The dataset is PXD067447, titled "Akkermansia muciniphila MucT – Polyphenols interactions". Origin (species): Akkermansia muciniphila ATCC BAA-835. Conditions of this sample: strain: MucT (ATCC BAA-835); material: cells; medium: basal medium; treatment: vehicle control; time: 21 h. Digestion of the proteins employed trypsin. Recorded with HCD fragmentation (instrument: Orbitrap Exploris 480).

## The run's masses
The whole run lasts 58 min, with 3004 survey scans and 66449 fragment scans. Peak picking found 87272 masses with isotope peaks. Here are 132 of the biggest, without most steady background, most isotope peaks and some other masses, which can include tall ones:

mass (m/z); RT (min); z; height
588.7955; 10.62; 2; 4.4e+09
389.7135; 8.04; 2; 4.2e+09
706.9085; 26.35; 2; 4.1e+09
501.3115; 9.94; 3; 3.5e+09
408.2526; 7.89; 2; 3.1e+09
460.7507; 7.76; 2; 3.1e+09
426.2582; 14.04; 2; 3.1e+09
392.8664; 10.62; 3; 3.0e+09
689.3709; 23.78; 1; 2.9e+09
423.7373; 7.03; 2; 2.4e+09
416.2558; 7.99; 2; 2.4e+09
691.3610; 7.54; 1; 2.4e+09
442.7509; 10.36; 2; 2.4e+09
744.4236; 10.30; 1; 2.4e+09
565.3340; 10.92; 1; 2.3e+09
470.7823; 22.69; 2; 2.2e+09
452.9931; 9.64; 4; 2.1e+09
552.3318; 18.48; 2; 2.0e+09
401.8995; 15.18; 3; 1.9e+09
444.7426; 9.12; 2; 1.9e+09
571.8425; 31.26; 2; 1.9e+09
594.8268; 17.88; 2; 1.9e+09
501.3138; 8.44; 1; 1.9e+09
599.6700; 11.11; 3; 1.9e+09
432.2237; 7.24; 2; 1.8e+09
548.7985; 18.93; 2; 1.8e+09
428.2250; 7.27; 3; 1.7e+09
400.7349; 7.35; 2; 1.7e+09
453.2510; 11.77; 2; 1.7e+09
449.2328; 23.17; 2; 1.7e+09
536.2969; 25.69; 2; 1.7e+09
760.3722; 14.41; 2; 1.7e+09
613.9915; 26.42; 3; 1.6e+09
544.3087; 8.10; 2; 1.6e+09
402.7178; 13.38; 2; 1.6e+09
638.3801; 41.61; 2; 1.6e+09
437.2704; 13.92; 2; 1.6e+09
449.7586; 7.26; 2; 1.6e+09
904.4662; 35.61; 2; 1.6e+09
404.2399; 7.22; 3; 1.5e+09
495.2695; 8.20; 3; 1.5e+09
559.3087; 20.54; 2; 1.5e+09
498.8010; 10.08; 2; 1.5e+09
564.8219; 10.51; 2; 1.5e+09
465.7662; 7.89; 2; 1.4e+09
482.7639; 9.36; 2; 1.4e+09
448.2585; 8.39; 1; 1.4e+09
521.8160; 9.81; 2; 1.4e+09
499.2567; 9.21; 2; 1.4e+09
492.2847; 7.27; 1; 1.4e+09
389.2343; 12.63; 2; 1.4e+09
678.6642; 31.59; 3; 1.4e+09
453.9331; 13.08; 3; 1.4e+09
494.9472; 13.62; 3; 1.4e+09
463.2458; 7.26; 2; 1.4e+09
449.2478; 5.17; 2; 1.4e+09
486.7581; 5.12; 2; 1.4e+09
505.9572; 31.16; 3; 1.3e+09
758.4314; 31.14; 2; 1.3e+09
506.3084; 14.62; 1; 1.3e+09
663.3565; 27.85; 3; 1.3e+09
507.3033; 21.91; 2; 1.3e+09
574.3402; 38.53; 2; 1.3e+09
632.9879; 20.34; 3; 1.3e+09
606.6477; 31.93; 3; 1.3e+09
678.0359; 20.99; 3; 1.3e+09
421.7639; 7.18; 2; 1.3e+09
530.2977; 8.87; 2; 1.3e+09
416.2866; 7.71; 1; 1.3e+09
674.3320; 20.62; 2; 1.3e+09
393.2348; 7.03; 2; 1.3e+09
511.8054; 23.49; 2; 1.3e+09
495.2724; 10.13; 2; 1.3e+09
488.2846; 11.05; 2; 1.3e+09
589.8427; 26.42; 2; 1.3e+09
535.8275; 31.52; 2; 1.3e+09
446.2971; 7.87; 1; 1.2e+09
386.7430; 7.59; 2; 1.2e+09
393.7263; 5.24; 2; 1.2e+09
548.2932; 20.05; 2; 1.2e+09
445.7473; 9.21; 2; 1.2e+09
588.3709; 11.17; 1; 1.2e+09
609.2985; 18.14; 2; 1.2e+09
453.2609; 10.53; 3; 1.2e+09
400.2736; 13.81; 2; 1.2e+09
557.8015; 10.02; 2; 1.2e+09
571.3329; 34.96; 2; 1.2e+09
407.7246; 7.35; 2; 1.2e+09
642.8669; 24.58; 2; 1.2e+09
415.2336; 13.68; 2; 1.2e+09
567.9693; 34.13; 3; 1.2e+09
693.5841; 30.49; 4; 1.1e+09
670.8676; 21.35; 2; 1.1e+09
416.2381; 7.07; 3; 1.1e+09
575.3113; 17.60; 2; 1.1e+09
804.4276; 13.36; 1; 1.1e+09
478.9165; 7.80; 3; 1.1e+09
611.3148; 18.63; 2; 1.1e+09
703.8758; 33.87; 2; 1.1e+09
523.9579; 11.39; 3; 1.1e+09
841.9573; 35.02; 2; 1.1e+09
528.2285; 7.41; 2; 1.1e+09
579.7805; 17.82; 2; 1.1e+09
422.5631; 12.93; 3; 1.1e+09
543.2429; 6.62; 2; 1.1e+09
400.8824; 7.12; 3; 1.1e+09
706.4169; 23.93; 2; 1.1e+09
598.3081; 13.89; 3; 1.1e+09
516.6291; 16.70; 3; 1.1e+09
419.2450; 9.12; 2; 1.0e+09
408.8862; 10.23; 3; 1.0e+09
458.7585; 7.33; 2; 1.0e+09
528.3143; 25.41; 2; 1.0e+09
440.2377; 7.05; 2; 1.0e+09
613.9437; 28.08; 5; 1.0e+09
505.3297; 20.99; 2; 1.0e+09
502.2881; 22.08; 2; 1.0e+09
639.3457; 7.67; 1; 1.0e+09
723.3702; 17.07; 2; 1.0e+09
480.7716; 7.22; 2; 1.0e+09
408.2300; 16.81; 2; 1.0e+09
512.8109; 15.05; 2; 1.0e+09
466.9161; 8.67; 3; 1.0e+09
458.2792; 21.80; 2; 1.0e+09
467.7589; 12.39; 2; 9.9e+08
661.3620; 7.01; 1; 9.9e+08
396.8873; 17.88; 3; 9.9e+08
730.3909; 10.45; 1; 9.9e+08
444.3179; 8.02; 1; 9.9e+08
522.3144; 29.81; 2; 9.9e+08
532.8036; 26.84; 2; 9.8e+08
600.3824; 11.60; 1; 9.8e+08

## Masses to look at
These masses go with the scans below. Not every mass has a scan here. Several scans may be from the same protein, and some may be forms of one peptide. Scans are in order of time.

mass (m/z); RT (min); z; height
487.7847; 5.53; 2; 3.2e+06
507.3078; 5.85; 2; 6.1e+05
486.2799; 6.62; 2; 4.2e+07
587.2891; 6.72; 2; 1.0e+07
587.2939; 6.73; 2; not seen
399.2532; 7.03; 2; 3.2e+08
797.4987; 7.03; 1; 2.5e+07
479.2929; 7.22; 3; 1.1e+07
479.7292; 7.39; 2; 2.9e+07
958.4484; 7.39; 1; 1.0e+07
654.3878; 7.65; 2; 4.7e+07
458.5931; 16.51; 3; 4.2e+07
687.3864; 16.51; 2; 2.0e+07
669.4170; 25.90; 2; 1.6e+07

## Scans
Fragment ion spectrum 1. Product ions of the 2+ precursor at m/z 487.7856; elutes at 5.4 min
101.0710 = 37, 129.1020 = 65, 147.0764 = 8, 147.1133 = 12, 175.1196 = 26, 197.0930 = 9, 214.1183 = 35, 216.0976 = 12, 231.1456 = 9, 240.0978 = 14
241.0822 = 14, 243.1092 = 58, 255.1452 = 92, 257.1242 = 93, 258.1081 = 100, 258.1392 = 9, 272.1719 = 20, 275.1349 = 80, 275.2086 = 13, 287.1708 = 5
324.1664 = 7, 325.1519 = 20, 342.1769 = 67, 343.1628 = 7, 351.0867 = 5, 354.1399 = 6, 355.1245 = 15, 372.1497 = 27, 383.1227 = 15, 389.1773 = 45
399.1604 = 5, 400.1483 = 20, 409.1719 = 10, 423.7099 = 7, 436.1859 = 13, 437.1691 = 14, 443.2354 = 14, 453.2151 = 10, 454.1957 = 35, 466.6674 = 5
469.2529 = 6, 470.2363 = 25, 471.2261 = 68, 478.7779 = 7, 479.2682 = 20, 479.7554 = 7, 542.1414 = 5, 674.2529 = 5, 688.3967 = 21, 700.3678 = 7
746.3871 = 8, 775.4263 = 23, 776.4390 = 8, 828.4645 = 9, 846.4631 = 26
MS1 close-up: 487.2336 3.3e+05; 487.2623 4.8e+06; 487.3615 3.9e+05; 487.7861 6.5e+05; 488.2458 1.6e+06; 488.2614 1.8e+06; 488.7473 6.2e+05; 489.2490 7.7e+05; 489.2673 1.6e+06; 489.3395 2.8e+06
Explained peaks: b8-NH3++ (342.1769), y1-H2O+ (129.1020), y9+ (846.4631), y8+ (775.4263), y7+ (688.3967), prec-NH3++ (479.2682), y2+ (275.2086), y1+ (147.1133), b9+ (828.4645), prec-H2O++ (478.7779), b8+ (700.3678), b3+ (287.1708)
Best hit: KASPASASKK, 70%; or other, 30%

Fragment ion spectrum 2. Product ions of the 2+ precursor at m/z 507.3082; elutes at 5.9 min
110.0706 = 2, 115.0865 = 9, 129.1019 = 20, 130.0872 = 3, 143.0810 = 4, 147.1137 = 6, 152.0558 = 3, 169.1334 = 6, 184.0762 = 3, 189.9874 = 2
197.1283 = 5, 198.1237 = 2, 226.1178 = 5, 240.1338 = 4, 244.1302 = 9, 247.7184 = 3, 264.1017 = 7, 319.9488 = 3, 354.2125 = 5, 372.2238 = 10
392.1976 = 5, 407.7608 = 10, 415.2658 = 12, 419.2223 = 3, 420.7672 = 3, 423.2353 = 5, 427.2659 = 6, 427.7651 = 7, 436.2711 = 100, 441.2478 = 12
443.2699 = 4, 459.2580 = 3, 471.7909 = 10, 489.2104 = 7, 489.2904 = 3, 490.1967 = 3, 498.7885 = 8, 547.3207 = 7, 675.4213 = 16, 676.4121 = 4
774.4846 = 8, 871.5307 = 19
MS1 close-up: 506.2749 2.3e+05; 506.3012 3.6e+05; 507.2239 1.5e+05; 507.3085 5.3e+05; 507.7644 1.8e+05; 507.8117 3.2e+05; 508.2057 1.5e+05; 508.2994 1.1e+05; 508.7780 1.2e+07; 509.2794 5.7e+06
Explained peaks: y8++ (436.2711), y1-H2O+ (129.1019), y8+ (871.5307), y6+ (675.4213), y9++ (471.7909), a2+ (115.0865), y7+ (774.4846), prec-NH3++ (498.7885), y5+ (547.3207), y8-NH3++ (427.7651), y1+ (147.1137), y8-H2O++ (427.2659), internal PV-CO (169.1334), internal PV (197.1283), b3+ (240.1338), b2+ (143.0810), y1-NH3+ (130.0872), y4+ (419.2223)
Best hit: AAPVKKNSAK, 99%

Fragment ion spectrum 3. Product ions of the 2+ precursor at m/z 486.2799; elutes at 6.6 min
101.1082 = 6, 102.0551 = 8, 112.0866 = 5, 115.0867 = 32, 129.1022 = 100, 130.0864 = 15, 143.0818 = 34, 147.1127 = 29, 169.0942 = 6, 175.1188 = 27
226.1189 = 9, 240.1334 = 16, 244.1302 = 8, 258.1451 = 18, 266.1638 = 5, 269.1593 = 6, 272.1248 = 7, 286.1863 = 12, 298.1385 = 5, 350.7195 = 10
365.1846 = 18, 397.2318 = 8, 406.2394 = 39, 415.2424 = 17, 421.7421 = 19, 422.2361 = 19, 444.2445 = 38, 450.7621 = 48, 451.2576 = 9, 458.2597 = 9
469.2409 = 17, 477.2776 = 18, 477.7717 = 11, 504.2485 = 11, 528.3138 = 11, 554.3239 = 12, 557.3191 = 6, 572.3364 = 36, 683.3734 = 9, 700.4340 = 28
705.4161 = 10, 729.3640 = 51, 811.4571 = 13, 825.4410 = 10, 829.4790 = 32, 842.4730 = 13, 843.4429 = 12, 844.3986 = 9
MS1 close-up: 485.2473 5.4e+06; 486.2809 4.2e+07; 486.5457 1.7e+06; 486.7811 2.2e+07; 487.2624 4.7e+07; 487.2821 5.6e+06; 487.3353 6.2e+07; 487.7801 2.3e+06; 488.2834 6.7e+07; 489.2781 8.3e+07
Explained peaks: y1-H2O+ (129.1022), y8++ (450.7621), y7-H2O++ (406.2394), y4+ (444.2445), y5+ (572.3364), b2+ (143.0818), a2+ (115.0867), y7+ (829.4790), y1+ (147.1127), y6+ (700.4340), y2-H2O+ (258.1451), prec-H2O++ (477.2776), y7++ (415.2424), y1-NH3+ (130.0864), y7-H2O+ (811.4571), y5-H2O+ (554.3239), prec-NH3++ (477.7717), b5+ (528.3138), b8+ (825.4410), y6++ (350.7195), immonium E (102.0551), a3+ (244.1302), b3+ (272.1248), immonium K (101.1082), internal PAE (298.1385)
Best hit: AAEKKPAEK, 99%

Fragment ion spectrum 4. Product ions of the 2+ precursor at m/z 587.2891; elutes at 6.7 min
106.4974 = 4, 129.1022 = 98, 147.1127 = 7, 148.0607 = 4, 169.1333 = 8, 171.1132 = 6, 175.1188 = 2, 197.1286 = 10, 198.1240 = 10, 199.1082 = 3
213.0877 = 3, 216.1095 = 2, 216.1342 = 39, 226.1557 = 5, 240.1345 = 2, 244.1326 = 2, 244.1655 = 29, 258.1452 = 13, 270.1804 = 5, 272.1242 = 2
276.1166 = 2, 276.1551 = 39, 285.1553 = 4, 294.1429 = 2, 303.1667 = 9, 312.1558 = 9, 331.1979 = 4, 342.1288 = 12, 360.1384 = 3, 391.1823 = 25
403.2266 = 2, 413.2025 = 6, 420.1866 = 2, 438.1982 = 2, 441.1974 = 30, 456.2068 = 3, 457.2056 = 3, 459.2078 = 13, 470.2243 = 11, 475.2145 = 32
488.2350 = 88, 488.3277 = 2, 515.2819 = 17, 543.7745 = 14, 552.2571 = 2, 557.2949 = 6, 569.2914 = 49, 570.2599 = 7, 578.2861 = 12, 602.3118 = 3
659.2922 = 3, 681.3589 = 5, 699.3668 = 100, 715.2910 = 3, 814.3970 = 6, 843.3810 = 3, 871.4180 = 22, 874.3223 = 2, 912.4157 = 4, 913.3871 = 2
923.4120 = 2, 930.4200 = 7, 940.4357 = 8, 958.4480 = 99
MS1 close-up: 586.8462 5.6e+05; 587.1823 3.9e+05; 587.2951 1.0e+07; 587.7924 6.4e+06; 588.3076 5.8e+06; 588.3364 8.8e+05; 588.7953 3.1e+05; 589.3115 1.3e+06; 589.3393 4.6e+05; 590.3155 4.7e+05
Explained peaks: y7+ (699.3668), y10+ (958.4480), y1-H2O+ (129.1022), b2+ (216.1342), b5+ (475.2145), y2+ (244.1655), y9+ (871.4180), y5+ (515.2819), y11++ (543.7745), prec-H2O++ (578.2861), b2-H2O+ (198.1240), b3+ (303.1667), y10-H2O+ (940.4357), y1+ (147.1127), b10+ (930.4200), y8+ (814.3970), y2-H2O+ (226.1557), y7-H2O+ (681.3589), y3+ (331.1979), b3-H2O+ (285.1553), b5-H2O+ (457.2056), internal PSPSS (456.2068), b9+ (843.3810), y6+ (602.3118), internal DP (213.0877), b2-NH3+ (199.1082), internal SPS (272.1242), b10-NH3+ (913.3871)
Best hit: SKSGDPSPSSPK, 99%

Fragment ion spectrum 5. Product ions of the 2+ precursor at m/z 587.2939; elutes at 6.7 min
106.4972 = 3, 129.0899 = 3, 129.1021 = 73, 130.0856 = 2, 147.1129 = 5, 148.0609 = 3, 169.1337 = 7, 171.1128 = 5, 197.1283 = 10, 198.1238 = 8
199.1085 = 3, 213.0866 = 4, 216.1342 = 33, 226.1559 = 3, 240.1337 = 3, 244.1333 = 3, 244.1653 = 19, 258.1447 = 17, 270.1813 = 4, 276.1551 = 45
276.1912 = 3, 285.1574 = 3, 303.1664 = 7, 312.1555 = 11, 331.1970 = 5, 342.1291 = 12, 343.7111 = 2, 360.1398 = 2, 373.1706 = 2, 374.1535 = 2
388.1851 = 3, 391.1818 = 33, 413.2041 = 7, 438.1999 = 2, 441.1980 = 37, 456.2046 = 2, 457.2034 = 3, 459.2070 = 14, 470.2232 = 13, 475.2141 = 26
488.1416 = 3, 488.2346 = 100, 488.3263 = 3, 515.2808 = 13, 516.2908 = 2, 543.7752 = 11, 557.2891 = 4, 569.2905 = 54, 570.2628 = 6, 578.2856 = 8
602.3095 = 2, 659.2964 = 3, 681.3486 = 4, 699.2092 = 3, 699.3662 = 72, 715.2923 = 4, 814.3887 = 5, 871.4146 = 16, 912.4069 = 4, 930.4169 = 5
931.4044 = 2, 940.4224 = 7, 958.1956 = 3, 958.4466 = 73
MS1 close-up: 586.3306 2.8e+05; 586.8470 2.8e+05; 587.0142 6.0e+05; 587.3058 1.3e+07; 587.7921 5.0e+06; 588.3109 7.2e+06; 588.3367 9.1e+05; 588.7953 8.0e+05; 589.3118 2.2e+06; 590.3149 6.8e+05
Same precursor as scan 4 and at about the same time. Recurring here: that scan's y3+, y5+, y6+, y7+, y8+, y9+, y10+ and y11++.
Explained peaks: y1-H2O+ (129.1021), y10+ (958.4466), y7+ (699.3662), b2+ (216.1342), b5+ (475.2141), y2+ (244.1653), y9+ (871.4146), y5+ (515.2808), y11++ (543.7752), prec-H2O++ (578.2856), b2-H2O+ (198.1238), b3+ (303.1664), y1+ (147.1129), y8+ (814.3887), y3+ (331.1970), b10+ (930.4169), b10-H2O+ (912.4069), y7-H2O+ (681.3486), b3-H2O+ (285.1574), b5-H2O+ (457.2034), y2-H2O+ (226.1559), b7+ (659.2964), internal KSGD (388.1851), b2-NH3+ (199.1085), y6+ (602.3095), y1-NH3+ (130.0856)
Best hit: SKSGDPSPSSPK, 99%

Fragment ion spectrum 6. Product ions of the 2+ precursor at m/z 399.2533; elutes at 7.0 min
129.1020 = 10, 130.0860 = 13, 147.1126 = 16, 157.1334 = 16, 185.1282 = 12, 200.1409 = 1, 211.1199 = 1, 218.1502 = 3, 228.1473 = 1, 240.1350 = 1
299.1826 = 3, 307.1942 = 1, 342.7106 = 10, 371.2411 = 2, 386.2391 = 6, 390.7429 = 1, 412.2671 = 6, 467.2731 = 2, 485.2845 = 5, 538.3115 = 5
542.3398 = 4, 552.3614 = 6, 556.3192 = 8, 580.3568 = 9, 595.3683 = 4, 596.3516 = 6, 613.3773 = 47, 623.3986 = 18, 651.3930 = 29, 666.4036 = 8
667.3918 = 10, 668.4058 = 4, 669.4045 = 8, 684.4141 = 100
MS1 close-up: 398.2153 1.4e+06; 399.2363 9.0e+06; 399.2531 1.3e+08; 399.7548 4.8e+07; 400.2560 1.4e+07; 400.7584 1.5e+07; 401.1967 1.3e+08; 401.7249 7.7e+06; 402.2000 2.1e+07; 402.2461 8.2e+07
Explained peaks: y7+ (684.4141), y6+ (613.3773), b7+ (651.3930), a7+ (623.3986), a2+ (157.1334), y1+ (147.1126), y1-NH3+ (130.0860), b2+ (185.1282), y1-H2O+ (129.1020), y7++ (342.7106), y7-NH3+ (667.3918), b6+ (580.3568), b4+ (412.2671), a6+ (552.3614), y6-NH3+ (596.3516), y4+ (386.2391), y5+ (542.3398), y2+ (218.1502), internal AAR (299.1826), internal AR (228.1473), prec-NH3++ (390.7429), y6++ (307.1942), y2-H2O+ (200.1409), internal PAA (240.1350)
Best hit: IAARPAAK, 99%

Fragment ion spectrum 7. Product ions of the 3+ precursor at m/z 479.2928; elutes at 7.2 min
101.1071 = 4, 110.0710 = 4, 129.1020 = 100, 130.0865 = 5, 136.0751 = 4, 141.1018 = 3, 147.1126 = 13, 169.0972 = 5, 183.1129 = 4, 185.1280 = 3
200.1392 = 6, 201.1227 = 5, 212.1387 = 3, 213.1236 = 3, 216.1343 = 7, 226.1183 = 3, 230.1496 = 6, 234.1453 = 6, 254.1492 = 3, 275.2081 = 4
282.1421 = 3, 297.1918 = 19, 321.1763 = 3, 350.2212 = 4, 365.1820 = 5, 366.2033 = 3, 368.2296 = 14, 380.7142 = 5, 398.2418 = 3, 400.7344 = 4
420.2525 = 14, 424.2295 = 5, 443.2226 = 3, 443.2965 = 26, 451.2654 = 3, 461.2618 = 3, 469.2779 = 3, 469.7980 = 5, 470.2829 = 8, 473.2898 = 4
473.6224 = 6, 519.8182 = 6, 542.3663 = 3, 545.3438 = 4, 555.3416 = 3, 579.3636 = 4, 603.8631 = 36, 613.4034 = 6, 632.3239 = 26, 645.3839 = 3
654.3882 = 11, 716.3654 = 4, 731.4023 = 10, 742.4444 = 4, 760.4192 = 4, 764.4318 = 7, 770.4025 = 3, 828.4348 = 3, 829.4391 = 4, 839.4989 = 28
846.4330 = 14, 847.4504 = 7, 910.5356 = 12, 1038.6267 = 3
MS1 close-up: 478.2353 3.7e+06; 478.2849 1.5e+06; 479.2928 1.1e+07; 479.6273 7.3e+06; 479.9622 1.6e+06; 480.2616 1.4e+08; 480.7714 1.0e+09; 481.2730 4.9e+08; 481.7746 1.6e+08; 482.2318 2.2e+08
Explained peaks: y1-H2O+ (129.1020), y12++ (603.8631), y8+ (839.4989), y4+ (443.2965), internal PAK (297.1918), internal PAKA (368.2296), y8++ (420.2525), y1+ (147.1126), y9+ (910.5356), y13++ (654.3882), y10++ (519.8182), b2+ (230.1496), prec-NH3+++ (473.6224), y6+ (613.4034), y1-NH3+ (130.0865), y7+ (742.4444), a1+ (101.1071), prec-H2O+++ (473.2898), y2+ (275.2081), b6-H2O+ (579.3636), b2-NH3+ (213.1236), b2-H2O+ (212.1387), y10+ (1038.6267), y11++ (555.3416), b13++ (645.3839), b4+ (398.2418), y5+ (542.3663)
Best hit: KTPAKAPEAVPAKK, 99%

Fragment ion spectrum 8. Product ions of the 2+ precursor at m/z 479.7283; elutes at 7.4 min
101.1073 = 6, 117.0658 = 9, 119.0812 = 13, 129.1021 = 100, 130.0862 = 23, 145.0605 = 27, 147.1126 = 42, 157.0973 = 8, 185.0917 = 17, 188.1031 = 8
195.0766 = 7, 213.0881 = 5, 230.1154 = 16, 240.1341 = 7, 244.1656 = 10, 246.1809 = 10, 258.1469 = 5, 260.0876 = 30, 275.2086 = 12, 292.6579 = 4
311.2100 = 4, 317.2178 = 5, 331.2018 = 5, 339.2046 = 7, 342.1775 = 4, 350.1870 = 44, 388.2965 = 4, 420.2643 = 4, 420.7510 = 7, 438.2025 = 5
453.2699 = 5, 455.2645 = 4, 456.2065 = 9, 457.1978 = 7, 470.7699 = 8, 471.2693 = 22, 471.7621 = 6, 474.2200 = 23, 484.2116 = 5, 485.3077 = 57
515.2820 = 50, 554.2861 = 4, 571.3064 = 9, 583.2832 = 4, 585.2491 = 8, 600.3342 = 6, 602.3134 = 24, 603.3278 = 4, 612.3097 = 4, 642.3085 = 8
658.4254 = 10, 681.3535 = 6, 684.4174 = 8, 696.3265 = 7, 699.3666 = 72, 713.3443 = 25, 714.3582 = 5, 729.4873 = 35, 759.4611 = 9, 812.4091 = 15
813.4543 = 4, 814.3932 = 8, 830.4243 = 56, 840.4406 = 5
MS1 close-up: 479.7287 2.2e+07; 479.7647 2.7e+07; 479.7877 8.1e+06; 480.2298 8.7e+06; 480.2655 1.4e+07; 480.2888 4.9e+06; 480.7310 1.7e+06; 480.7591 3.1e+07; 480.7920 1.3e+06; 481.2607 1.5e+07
Compared with scan 4, this peptide measures about 215.12 Da lighter. Shared peaks include scan 4's y1+, y2+, y5+, y6+, y7+ and y8+. Moved by the same mass: that scan's b5+ to 260.0876 (b3+ here).
Explained peaks: y1-H2O+ (129.1021), y7+ (699.3666), y5+ (515.2820), y7++ (350.1870), y1+ (147.1126), b3+ (260.0876), b2+ (145.0605), y6+ (602.3134), y1-NH3+ (130.0862), y2+ (244.1656), a2+ (117.0658), internal PSPSS (456.2065), y8+ (814.3932), immonium K (101.1073), y7-H2O+ (681.3535), y5++ (258.1469), y6-H2O++ (292.6579)
Best hit: SGDPSPSSPK, 99%
Likely interfering peptide: KTEDPAAVK [z=2] - y2+ (246.1809), y3+ (317.2178), b4+ (474.2200), y5+ (485.3077), y6+ (600.3342), b6+ (642.3085), b7+ (713.3443), b8+ (812.4091), y8+ (830.4243)

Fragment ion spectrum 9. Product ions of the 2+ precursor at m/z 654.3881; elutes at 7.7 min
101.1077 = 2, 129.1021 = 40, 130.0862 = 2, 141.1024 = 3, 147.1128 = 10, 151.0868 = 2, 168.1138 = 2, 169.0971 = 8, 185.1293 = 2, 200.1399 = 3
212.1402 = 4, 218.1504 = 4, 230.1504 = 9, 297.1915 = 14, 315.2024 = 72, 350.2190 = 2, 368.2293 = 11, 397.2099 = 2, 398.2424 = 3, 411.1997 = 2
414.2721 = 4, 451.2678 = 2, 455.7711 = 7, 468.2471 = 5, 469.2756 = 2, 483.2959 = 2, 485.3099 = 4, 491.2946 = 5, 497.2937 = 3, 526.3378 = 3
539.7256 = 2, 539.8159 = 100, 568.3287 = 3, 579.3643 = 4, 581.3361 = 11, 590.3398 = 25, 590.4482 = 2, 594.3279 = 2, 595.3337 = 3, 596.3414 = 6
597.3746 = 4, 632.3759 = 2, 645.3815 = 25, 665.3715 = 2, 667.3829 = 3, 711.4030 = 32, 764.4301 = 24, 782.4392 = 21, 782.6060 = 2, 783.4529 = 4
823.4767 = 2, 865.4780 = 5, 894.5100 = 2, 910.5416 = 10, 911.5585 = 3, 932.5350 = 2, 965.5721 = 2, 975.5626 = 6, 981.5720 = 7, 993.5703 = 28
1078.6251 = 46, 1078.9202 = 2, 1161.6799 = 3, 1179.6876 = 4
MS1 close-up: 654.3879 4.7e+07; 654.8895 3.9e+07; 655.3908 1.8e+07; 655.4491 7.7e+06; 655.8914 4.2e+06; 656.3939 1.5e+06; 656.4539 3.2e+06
Relative to scan 7, the neutral mass is about 128.09 Da lighter. The peaks in common include that scan's b2+, b4+ and y1+. Shifted by that mass, divided by the ion's charge: scan 7's b13++ to 581.3361 (b12++ here), y4+ to 315.2024 (y3+ here), y5+ to 414.2721 (y4+ here), y6+ to 485.3099 (y5+ here), y8+ to 711.4030 (y7+ here).
Explained peaks: y11++ (539.8159), y3+ (315.2024), y11+ (1078.6251), y1-H2O+ (129.1021), y7+ (711.4030), b10+ (993.5703), y12++ (590.3398), prec-H2O++ (645.3815), y8-H2O+ (764.4301), y8+ (782.4392), y3-H2O+ (297.1915), b12++ (581.3361), internal PAKA (368.2293), y9+ (910.5416), y1+ (147.1128), b2+ (230.1504), internal PA (169.0971), y10+ (981.5720), y9++ (455.7711), y6-H2O+ (596.3414), b10-H2O+ (975.5626), y10++ (491.2946), b2-H2O+ (212.1402), b6-H2O+ (579.3643), y5+ (485.3099), y12+ (1179.6876), b6+ (597.3746), y2+ (218.1504), y4+ (414.2721), internal PA-CO (141.1024), b4+ (398.2424), b10++ (497.2937), y2-H2O+ (200.1399), b12+ (1161.6799), b5+ (526.3378), y1-NH3+ (130.0862), internal PEAV (397.2099), b8+ (823.4767), a1+ (101.1077), b9+ (894.5100), internal PAKAPE (594.3279)
Best hit: KTPAKAPEAVPAK, 99%

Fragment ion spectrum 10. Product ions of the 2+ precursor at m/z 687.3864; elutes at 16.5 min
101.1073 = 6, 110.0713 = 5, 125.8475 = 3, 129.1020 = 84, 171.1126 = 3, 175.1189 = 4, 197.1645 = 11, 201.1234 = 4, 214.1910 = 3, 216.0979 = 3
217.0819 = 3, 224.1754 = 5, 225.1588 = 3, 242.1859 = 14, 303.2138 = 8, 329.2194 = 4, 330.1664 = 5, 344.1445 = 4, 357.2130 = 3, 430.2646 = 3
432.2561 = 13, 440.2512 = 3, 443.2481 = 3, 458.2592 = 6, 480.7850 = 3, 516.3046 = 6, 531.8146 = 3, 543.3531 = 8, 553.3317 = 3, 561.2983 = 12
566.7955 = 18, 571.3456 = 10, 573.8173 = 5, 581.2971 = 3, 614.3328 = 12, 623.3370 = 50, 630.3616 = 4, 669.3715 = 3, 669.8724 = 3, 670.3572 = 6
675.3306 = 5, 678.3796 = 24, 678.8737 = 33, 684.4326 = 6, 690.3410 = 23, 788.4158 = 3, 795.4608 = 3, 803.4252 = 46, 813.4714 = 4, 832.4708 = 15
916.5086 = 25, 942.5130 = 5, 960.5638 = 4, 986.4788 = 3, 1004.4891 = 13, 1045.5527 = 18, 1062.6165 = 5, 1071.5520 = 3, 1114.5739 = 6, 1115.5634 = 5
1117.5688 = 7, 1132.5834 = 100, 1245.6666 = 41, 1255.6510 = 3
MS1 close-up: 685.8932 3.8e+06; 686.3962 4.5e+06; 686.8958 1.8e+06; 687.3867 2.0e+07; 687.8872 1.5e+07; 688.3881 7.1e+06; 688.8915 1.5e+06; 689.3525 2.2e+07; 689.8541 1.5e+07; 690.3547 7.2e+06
Explained peaks: y9+ (1132.5834), y1-H2O+ (129.1020), y10++ (623.3370), y6+ (803.4252), y10+ (1245.6666), prec-NH3++ (678.8737), y7+ (916.5086), prec-H2O++ (678.3796), y5+ (690.3410), y8+ (1045.5527), y9++ (566.7955), b2+ (242.1859), y3+ (432.2561), y4+ (561.2983), b10++ (614.3328), b5+ (571.3456), a5+ (543.3531), y2+ (303.2138), a1+ (101.1073), y9-H2O+ (1114.5739), b4+ (458.2592), b6+ (684.4326), b2-H2O+ (224.1754), internal LSE (330.1664), b8+ (942.5130), y9-NH3+ (1115.5634), b7+ (813.4714), b3+ (329.2194), internal LS (201.1234), a2+ (214.1910), b2-NH3+ (225.1588), b9+ (1071.5520), a4+ (430.2646), internal LSEI (443.2481), internal SE (217.0819), b7-H2O+ (795.4608), b4-H2O+ (440.2512), b5-H2O+ (553.3317)
Best hit: KLSEILEEERK, 99%

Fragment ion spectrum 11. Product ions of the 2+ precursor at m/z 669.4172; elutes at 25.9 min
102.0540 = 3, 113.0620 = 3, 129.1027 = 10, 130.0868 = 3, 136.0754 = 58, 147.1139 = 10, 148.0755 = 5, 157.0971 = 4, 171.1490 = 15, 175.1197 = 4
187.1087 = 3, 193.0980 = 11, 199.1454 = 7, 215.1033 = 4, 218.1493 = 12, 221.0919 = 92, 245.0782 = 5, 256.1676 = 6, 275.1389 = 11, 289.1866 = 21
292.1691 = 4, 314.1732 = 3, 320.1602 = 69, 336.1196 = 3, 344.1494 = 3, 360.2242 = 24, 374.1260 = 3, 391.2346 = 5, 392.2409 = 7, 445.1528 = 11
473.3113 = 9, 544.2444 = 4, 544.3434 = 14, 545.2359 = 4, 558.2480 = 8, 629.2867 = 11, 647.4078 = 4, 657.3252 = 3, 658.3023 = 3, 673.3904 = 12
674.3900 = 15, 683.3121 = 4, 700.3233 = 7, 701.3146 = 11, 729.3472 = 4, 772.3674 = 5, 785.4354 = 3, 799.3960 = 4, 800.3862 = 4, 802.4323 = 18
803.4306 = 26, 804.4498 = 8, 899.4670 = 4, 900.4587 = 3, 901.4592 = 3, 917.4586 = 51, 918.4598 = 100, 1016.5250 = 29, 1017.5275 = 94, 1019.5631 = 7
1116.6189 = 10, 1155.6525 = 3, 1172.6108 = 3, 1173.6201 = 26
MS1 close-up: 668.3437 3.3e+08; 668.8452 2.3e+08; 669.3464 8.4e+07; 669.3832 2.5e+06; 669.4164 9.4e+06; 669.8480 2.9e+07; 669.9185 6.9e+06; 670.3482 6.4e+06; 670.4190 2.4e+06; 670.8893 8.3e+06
Explained peaks: no ion series assigned
Best hit: unidentified
Part of the spectrum fits: YGVVDEEALAAAK [z=2] - y1+ (147.1139), y2+ (218.1493), b2+ (221.0919), y3+ (289.1866), b3+ (320.1602), y4+ (360.2242), y5+ (473.3113), y6+ (544.3434), y7+ (673.3904), y8+ (802.4323), y9+ (917.4586), y10+ (1016.5250), y12+ (1172.6108)

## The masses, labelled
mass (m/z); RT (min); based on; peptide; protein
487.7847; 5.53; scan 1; KASPASASKK (uncertain); sigA, if the peptide is right
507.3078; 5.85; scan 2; AAPVKKNSAK; sigA
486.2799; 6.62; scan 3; AAEKKPAEK; sigA
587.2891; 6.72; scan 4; SKSGDPSPSSPK; sigA
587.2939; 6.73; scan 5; SKSGDPSPSSPK; sigA
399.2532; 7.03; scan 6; IAARPAAK; sigA
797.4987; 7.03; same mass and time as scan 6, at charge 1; IAARPAAK; sigA
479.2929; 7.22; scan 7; KTPAKAPEAVPAKK; sigA
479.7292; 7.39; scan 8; SGDPSPSSPK; sigA
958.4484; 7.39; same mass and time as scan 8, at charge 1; SGDPSPSSPK; sigA
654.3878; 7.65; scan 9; KTPAKAPEAVPAK; sigA
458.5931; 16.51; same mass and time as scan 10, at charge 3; KLSEILEEERK; sigA
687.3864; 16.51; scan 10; KLSEILEEERK; sigA
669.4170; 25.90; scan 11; unknown; -

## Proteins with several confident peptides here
- Scans 2, 3, 4, 5, 6, 7, 8, 9 and 10: 8 peptides of RNA polymerase sigma factor SigA (sigA, B2UM02). These scans cover residues 2-13, 28-35, 43-52, 91-104, 109-117 and 131-141 of its 688 residues. Scan 1 may belong here too.